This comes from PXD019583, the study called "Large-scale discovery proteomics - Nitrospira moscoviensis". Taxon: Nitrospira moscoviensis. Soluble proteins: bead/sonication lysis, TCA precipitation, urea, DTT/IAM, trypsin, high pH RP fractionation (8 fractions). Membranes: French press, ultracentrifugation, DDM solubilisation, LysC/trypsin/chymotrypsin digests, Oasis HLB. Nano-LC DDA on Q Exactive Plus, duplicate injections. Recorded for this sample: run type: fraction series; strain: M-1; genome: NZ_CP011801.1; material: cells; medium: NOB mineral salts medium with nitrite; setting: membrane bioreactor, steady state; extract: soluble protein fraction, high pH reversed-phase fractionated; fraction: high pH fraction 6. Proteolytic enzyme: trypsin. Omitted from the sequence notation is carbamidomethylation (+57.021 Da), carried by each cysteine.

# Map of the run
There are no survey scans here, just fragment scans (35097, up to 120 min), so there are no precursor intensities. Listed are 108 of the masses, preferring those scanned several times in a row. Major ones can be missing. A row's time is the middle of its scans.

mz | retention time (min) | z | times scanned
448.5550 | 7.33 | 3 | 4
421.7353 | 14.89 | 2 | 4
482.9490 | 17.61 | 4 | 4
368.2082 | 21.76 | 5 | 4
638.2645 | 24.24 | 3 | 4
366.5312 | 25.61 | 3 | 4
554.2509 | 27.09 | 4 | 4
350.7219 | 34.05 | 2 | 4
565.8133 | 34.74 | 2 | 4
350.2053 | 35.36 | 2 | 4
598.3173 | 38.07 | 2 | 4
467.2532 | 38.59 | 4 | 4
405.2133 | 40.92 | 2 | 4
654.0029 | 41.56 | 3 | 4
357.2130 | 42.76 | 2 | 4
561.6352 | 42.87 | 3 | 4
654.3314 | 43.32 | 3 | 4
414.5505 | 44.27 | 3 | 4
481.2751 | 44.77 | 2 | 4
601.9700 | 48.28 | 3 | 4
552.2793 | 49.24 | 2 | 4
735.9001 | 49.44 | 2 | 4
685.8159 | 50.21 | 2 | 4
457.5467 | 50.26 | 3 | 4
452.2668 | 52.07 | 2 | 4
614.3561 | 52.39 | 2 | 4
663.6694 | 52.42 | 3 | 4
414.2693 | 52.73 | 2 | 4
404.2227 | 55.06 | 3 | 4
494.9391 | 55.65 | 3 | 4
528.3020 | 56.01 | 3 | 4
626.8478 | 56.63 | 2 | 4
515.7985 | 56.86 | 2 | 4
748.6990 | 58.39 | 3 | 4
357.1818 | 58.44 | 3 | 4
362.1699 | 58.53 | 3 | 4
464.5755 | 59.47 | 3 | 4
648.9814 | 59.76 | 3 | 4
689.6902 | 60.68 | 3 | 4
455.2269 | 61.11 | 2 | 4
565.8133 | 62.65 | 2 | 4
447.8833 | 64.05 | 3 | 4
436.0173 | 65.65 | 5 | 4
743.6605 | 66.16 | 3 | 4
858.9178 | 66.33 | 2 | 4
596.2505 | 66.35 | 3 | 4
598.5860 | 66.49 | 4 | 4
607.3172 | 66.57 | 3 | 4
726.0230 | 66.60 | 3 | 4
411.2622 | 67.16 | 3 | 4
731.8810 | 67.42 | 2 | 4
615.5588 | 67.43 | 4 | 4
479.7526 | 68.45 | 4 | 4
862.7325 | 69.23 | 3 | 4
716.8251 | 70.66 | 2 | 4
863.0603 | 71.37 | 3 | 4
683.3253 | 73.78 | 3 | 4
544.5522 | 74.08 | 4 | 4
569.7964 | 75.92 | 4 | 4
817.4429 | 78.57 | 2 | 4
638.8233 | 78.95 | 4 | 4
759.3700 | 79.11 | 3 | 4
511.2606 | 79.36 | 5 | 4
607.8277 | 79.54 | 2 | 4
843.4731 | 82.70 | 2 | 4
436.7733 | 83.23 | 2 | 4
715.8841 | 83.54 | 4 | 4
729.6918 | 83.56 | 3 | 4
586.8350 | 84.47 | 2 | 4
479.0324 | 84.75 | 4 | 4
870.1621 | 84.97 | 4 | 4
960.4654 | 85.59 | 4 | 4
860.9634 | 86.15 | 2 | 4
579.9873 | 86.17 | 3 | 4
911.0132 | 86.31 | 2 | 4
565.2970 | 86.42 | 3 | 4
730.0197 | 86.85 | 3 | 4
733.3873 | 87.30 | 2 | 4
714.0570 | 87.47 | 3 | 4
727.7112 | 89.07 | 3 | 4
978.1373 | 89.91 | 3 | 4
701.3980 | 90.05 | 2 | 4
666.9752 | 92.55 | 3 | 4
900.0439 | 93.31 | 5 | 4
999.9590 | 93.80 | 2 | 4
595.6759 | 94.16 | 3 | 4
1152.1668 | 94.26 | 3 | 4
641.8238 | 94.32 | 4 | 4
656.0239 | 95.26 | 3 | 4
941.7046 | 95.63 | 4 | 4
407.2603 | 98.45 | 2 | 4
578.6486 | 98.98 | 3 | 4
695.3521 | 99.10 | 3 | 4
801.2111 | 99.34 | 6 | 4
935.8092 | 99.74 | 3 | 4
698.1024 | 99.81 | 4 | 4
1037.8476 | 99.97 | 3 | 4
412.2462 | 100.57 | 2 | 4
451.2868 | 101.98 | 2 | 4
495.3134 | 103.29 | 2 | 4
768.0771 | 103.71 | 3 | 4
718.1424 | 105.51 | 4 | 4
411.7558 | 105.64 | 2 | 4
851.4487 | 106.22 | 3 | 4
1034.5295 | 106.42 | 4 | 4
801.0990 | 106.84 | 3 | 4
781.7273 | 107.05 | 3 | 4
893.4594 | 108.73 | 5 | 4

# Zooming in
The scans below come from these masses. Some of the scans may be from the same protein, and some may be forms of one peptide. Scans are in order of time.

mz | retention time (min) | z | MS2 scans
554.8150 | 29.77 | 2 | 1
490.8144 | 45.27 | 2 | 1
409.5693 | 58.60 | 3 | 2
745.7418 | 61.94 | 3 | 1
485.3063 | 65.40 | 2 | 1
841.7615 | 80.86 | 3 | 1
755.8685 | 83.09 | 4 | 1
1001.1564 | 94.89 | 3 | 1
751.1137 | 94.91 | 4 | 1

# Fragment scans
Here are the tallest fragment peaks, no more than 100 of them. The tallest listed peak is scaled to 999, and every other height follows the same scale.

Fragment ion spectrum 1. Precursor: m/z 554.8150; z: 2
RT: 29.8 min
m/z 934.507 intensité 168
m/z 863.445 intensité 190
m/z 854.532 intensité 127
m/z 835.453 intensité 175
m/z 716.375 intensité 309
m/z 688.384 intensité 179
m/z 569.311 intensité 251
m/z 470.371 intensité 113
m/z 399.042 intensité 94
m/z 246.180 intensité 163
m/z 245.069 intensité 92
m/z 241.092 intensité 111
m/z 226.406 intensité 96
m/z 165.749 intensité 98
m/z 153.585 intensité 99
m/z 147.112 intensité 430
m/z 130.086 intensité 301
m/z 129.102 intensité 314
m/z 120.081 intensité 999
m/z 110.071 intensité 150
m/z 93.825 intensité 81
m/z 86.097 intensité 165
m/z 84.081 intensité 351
Annotated peaks: y1 (147.11) | y2 (246.18) | b6 (569.31) | b7 (716.38) | b8 (863.45) | y1-H2O (129.10) | y1-NH3 (130.09) | a7 (688.38) | a8 (835.45) | Imm-K-NH3 (84.08) | Imm-F (120.08)
Match: RAQAAAFFVK (good)
From: Transcriptional regulatory protein DevR (DosR) (devR, A0A0K2G6X7)

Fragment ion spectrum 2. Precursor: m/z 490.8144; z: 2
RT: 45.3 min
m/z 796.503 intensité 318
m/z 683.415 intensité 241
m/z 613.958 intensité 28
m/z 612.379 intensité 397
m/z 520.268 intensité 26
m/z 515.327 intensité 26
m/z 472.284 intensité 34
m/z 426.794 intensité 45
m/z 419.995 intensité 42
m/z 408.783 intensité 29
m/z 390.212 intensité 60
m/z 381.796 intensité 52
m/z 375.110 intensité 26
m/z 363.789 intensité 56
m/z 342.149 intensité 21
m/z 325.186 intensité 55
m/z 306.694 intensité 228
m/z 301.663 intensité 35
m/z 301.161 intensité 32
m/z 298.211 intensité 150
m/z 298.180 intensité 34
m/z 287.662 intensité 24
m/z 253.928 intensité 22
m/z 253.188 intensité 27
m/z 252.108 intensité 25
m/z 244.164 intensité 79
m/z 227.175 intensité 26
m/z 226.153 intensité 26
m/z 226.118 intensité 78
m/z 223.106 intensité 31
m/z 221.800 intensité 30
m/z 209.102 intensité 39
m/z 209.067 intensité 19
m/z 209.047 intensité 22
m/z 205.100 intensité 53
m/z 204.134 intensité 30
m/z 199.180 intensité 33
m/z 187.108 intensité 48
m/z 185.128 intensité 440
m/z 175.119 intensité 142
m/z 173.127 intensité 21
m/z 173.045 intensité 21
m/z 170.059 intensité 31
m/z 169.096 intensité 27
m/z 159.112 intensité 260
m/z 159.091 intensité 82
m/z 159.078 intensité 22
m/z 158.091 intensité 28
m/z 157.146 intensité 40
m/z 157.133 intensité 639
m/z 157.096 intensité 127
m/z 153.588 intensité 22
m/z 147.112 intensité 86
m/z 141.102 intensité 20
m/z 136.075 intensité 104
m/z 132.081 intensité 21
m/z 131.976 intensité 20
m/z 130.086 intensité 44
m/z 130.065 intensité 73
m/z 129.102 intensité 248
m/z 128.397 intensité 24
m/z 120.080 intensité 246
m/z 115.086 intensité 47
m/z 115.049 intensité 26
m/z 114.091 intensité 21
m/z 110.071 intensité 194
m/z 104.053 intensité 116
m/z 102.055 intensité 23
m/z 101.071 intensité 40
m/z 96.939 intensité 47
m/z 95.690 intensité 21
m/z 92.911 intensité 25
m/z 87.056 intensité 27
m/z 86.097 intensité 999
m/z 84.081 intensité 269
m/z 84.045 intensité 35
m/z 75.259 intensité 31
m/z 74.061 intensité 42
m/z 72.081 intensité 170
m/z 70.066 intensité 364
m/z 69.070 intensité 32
Annotated peaks: y1 (175.12) | y4 (515.33) | y5 (612.38) | y5^2+ (306.69) | y6 (683.42) | y7 (796.50) | b2 (185.13) | b3 (298.21) | y1-NH3 (158.09) | y5-NH3^2+ (298.18) | a2 (157.13) | internal-AP-CO (141.10) | internal-AP (169.10) | internal-II-CO (199.18) | internal-PQ (226.12) | internal-II (227.18) | internal-PQV (325.19) | Imm-P (70.07) | Imm-V (72.08) | Imm-Q-NH3 (84.05) | Imm-L/I (86.10) | Imm-Q (101.07)
Match: AIIAPQVLR (firm)
From: Putative Helicase (NITMOv2_3343, A0A0K2GFK9)

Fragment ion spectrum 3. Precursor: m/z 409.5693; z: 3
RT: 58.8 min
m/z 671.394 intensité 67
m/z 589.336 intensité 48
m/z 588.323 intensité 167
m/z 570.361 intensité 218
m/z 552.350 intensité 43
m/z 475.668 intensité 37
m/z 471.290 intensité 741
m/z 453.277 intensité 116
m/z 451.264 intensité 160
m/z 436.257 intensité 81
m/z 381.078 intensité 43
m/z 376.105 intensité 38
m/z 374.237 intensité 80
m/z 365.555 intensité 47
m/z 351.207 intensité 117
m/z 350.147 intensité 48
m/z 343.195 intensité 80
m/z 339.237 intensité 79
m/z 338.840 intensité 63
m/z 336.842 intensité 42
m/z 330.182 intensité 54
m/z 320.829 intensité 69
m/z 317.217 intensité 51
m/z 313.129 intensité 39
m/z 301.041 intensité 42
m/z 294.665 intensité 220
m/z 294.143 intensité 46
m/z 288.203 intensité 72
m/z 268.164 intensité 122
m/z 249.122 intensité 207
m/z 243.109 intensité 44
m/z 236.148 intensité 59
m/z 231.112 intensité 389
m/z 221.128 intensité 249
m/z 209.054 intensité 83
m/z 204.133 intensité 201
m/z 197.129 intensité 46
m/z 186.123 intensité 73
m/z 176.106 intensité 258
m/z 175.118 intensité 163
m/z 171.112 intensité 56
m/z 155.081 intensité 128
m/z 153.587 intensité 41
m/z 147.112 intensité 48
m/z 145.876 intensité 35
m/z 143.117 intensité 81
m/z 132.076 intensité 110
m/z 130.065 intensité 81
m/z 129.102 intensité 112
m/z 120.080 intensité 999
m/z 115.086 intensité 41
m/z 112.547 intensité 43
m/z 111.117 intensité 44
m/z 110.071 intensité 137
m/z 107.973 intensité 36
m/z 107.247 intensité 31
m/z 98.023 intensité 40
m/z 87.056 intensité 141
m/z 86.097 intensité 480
Annotated peaks: y1 (175.12) | y2 (288.20) | y3 (451.26) | y4 (588.32) | y4^2+ (294.67) | y5^2+ (351.21) | y7^2+ (436.26) | b2 (243.11) | a1 (87.06) | Imm-L/I (86.10) | Imm-H (110.07)
Match: NQLGLLHYLR (firm)
From: Putative Helicase (NITMOv2_3343, A0A0K2GFK9)

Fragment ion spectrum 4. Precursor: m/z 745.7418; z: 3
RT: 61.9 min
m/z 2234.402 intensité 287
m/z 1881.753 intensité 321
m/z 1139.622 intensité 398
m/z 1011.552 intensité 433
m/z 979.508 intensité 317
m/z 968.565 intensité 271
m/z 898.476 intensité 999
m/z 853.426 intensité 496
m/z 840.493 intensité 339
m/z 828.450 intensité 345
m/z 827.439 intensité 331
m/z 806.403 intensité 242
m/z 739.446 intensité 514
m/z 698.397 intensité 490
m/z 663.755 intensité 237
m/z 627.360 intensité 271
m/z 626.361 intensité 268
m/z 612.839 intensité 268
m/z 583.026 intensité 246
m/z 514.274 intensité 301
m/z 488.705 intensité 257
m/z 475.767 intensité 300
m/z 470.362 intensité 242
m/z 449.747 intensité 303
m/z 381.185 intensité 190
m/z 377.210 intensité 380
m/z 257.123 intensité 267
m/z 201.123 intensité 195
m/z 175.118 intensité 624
Annotated peaks: y1 (175.12) | y3 (377.21) | y4 (514.27) | y5 (627.36) | y6 (698.40) | y7 (827.44) | y8 (898.48) | y8^2+ (449.75) | y9 (1011.55) | y10 (1139.62) | b6 (626.36) | b7 (739.45) | b8 (840.49) | b9 (968.57) | b11^2+ (612.84) | b9-H2O^2+ (475.77) | internal-QQ (257.12) | y7 M+1 (828.45)
Match: IREGLGLTQQQLAEALHTTR (firm)
From: LexA repressor (lexA, A0A0K2GBJ9)

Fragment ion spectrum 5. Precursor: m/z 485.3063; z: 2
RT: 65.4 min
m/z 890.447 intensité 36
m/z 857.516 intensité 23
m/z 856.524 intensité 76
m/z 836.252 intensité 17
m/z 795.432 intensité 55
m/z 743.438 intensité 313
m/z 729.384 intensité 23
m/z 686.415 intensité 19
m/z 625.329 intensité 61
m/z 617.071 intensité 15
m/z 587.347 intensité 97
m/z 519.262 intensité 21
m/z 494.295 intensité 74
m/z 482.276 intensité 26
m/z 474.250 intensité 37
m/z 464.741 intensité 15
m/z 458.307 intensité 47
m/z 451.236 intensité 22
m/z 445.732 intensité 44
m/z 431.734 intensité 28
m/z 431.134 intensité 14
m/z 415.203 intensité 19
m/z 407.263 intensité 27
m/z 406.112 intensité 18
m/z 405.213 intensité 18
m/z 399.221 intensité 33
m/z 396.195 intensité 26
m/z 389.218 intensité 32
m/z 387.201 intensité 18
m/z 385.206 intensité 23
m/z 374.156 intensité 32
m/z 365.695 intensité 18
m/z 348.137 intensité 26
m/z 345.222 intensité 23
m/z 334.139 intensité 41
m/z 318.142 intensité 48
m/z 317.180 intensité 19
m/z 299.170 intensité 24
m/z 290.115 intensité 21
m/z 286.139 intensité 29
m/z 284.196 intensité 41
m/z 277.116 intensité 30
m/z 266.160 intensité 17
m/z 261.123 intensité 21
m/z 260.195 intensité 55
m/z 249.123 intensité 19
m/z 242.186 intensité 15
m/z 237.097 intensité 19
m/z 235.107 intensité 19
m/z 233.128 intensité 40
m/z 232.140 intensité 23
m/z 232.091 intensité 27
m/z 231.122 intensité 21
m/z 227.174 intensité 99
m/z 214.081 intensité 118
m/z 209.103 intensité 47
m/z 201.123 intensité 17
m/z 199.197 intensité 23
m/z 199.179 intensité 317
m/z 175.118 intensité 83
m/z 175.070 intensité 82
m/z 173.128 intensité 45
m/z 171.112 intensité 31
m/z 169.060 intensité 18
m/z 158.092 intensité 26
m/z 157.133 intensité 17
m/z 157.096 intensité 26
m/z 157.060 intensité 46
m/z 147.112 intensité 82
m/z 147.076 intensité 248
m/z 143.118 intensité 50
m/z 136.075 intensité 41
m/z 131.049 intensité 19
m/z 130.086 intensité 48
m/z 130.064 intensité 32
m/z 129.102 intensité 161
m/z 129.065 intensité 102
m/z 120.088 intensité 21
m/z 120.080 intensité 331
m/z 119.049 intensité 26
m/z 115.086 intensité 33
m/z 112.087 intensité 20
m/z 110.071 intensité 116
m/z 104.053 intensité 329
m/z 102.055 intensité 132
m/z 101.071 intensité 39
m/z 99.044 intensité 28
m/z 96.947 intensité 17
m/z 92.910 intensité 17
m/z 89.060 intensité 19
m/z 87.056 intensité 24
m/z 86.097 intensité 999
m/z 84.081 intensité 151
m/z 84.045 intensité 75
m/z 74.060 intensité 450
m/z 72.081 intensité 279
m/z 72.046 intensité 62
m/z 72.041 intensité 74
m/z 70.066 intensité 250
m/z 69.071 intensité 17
Annotated peaks: y1 (175.12) | y2 (232.14) | y3 (345.22) | y4 (458.31) | y5 (587.35) | y6 (686.42) | y7 (743.44) | y8 (856.52) | b2 (227.17) | b3 (284.20) | y1-NH3 (158.09) | b5-H2O (494.30) | a2 (199.18) | internal-GVE (286.14) | internal-LGVE (399.22) | Imm-V (72.08) | Imm-E-H2O (84.05) | Imm-L/I (86.10) | Imm-E (102.06) | Imm-R-NH3 (112.09)
Match: ILGVELIGR (firm)
From: Putative Helicase (NITMOv2_3343, A0A0K2GFK9)

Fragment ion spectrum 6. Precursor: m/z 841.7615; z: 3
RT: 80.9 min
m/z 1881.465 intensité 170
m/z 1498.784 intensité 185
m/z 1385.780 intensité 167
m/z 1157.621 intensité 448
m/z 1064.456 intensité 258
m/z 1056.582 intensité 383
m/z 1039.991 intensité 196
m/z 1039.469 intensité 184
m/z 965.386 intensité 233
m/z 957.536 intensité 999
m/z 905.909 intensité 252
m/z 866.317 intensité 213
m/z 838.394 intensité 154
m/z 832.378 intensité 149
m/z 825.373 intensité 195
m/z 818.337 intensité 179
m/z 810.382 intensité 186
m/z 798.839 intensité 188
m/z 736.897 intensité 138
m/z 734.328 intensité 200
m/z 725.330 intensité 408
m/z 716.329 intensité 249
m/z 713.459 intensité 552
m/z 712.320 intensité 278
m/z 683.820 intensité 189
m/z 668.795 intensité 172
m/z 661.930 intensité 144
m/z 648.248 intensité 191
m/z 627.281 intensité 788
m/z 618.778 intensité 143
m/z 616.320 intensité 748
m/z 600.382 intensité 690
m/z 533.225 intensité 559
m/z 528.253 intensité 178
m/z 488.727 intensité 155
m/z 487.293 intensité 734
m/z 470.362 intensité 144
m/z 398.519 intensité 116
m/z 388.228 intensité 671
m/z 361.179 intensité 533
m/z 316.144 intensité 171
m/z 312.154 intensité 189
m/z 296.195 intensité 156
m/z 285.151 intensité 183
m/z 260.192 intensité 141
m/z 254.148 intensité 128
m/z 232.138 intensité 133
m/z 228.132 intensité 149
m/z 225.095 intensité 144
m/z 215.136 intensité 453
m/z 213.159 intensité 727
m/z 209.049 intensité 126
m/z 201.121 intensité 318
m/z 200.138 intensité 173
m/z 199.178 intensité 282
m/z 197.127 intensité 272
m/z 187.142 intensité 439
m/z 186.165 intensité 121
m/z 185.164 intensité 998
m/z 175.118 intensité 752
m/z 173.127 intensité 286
Annotated peaks: y1 (175.12) | y2 (232.14) | y4 (388.23) | y5 (487.29) | y6 (600.38) | y7 (713.46) | y9 (957.54) | y10 (1056.58) | y13 (1385.78) | b2 (215.14) | b8 (838.39) | b11^2+ (627.28) | b12^2+ (683.82) | b13^2+ (734.33) | b16^2+ (905.91) | b2-H2O (197.13) | b3-H2O (296.20) | b11-NH3^2+ (618.78) | b13-H2O^2+ (725.33) | b15-H2O^2+ (832.38) | a2 (187.14) | internal-TV-CO (173.13) | internal-LV-CO (185.16) | internal-TV (201.12) | internal-LV (213.16) | internal-SH (225.10) | internal-LV-CO M+1 (186.17)
Match: LTVDSHGQHYDLTVDEILVGVGR (firm)
From: Putative Mercuric reductase (NITMOv2_1011, A0A0K2G917)

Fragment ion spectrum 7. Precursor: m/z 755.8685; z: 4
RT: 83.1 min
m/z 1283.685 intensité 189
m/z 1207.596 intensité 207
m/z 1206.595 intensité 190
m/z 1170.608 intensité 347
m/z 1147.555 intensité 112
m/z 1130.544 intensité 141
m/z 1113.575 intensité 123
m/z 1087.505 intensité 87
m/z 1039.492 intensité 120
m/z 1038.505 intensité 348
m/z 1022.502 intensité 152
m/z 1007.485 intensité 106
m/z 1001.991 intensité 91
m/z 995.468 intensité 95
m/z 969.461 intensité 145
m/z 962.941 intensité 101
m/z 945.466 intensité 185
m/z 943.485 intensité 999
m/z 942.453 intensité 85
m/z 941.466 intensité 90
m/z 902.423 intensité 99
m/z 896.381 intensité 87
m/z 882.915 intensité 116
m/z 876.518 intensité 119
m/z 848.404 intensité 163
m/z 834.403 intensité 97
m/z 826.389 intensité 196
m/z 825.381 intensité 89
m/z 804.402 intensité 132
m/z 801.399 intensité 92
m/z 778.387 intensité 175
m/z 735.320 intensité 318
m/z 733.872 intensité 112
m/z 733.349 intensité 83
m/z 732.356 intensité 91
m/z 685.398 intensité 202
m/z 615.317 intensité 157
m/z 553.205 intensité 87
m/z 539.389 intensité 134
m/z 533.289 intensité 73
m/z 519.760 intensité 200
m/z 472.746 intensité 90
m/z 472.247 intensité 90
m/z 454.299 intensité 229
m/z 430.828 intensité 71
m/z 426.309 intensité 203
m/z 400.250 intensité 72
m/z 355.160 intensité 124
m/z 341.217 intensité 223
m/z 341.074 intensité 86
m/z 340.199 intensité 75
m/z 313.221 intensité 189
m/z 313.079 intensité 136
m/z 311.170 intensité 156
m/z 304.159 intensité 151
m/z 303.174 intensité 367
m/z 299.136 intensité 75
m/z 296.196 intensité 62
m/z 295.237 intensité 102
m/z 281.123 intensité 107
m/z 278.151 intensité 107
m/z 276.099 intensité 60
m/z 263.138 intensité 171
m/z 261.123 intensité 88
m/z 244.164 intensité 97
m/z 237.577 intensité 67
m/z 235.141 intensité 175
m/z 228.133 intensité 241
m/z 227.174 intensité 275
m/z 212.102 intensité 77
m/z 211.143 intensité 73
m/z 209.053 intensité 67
Annotated peaks: y2 (304.16) | y6 (735.32) | y7 (848.40) | y8 (995.47) | y25^3+ (969.46) | b2 (211.14) | b15^2+ (826.39) | b16^2+ (882.92) | y12-H2O^2+ (733.35) | b9-NH3 (902.42)
Match: LPGVEQAHSCFGRPDIIM(+15.99)FISTQDER picked at isotope +1 (tentative) / VYLVEAMHGIM(+15.99)PNEDRDAAAIVEQAMK picked at isotope +3 (speculative)
More than one sequence is compatible with the scan.
From: Putative Regulator protein, AsnC family (NITMOv2_2239, A0A0K2GCH1), if the peptide is right

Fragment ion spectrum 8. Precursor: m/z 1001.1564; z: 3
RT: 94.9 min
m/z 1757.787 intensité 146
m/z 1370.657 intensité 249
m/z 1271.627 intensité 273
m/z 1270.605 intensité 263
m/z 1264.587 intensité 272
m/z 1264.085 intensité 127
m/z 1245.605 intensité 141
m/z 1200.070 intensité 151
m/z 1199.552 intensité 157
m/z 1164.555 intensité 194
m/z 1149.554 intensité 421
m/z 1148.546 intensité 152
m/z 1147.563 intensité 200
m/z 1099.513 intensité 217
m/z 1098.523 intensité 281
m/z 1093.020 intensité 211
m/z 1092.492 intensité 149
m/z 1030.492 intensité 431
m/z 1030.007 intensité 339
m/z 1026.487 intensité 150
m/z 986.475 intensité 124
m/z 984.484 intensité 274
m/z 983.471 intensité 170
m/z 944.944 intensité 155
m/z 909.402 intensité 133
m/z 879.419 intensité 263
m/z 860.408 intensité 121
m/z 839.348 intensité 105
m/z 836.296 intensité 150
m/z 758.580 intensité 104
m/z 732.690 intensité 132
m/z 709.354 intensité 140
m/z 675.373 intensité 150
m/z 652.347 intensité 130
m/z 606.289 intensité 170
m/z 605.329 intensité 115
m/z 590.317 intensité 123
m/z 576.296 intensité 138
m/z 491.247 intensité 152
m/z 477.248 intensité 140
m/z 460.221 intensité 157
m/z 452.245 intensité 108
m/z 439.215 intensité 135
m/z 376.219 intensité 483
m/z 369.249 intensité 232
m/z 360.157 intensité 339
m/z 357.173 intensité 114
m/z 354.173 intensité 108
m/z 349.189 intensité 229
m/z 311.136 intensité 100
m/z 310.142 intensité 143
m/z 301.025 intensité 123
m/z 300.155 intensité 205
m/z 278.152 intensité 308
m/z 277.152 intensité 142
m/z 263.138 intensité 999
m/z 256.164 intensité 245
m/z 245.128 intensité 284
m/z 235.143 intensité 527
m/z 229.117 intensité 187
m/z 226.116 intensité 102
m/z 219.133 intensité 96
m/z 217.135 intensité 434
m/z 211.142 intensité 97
Annotated peaks: y2 (278.15) | y3 (349.19) | y4 (477.25) | y5 (606.29) | y13^2+ (709.35) | y16^2+ (879.42) | y17^2+ (944.94) | y19^2+ (1030.01) | y20^2+ (1098.52) | y22^2+ (1199.55) | y23^2+ (1264.09) | b2 (263.14) | b3 (376.22) | b6 (675.37) | y4-NH3 (460.22) | b2-H2O (245.13) | a2 (235.14) | internal-AAI (256.16) | internal-VEA (300.16) | internal-VEQ (357.17) | y23^2+ M+1 (1264.59)
Match: VYLVEAMHGIMPNEDRDAAAIVEQAMK (firm)
From: Putative Mercuric reductase (NITMOv2_1011, A0A0K2G917)

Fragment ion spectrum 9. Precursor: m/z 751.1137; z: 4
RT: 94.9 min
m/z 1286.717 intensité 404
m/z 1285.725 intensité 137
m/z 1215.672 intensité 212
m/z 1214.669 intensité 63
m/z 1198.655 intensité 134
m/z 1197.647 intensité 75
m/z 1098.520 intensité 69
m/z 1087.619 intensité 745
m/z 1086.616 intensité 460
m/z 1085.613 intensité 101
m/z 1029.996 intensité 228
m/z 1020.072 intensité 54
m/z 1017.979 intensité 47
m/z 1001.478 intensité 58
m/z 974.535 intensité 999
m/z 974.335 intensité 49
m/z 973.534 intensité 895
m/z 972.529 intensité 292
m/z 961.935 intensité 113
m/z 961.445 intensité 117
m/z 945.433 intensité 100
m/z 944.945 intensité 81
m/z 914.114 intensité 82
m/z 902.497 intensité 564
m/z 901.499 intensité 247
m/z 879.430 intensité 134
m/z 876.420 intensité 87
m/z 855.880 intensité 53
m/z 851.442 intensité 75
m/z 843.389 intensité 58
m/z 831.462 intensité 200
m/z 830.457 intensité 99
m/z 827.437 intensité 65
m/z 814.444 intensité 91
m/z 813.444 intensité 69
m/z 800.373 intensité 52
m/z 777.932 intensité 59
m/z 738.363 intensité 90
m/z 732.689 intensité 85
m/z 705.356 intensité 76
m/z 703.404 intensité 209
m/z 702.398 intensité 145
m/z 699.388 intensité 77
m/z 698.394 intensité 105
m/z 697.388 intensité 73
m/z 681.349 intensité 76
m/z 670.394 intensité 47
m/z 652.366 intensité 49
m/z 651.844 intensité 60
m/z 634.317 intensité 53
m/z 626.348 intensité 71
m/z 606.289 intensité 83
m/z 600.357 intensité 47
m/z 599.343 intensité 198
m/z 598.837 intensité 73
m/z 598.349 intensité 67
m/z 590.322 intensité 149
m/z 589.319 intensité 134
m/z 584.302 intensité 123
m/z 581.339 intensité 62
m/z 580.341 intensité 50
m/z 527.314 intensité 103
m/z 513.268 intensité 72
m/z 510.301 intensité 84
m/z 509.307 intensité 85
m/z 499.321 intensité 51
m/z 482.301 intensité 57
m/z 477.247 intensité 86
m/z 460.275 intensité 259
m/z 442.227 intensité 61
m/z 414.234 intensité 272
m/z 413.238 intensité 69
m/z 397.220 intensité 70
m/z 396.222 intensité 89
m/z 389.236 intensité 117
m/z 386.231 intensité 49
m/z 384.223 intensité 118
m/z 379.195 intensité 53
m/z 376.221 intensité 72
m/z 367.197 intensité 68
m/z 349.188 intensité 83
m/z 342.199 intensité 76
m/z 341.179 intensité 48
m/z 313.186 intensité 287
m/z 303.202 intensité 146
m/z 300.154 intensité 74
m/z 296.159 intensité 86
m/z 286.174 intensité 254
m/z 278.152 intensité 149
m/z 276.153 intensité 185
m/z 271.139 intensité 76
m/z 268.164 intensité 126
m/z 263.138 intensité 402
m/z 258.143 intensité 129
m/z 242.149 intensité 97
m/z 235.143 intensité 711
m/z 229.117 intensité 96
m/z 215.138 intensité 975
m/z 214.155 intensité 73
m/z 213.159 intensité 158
The same neutral mass as scan 8, at another charge and at about the same time. Recurring here: scan 8's y2, y3, y4, y5, y16^2+, y17^2+, y19^2+ and y20^2+.
Annotated peaks: y2 (278.15) | y3 (349.19) | y4 (477.25) | y5 (606.29) | y6 (705.36) | y12^2+ (651.84) | y16^2+ (879.43) | y17^2+ (944.95) | y18^2+ (1001.48) | y19^2+ (1030.00) | y20^2+ (1098.52) | y20^3+ (732.69) | b2 (263.14) | b3 (376.22) | a2 (235.14)
Match: VYLVEAMHGIMPNEDRDAAAIVEQAMK (firm)
From: Putative Mercuric reductase (NITMOv2_1011, A0A0K2G917)
Probably co-isolated: TLAQLAAQLEAIEK/2 at m/z 749.92, with b2 (215.14) | y2 (276.15) | b3 (286.17) | y3 (389.24) | b4 (414.23) | y4 (460.28) | b5 (527.31) | y5 (589.32) | b6 (598.35) | y6 (702.40) | y7 (830.46) | y8 (901.50) | y9 (972.53) | y10 (1085.61)

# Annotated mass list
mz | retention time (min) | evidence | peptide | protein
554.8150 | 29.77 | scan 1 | RAQAAAFFVK | devR
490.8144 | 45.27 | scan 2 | AIIAPQVLR | Putative Helicase (A0A0K2GFK9)
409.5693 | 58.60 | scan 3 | NQLGLLHYLR | Putative Helicase (A0A0K2GFK9)
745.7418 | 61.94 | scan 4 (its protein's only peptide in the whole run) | IREGLGLTQQQLAEALHTTR | lexA (rests on one peptide)
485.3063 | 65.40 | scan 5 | ILGVELIGR | Putative Helicase (A0A0K2GFK9)
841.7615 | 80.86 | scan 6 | LTVDSHGQHYDLTVDEILVGVGR | Putative Mercuric reductase (A0A0K2G917)
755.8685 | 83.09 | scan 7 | LPGVEQAHSCFGRPDIIM(+15.99)FISTQDER picked at isotope +1 (uncertain) | Putative Regulator protein, AsnC family (A0A0K2GCH1), if the peptide is right
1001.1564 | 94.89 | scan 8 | VYLVEAMHGIMPNEDRDAAAIVEQAMK | Putative Mercuric reductase (A0A0K2G917)
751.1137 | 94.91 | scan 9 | VYLVEAMHGIMPNEDRDAAAIVEQAMK | Putative Mercuric reductase (A0A0K2G917)

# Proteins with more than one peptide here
- Scans 2, 3 and 5: 3 peptides of Putative Helicase (NITMOv2_3343, A0A0K2GFK9). These scans cover residues 818-826, 879-888 and 1207-1215 of its 1244 residues.
- Scans 6, 8 and 9: 2 peptides of Putative Mercuric reductase (NITMOv2_1011, A0A0K2G917). These scans cover residues 232-258 and 282-304 of its 517 residues.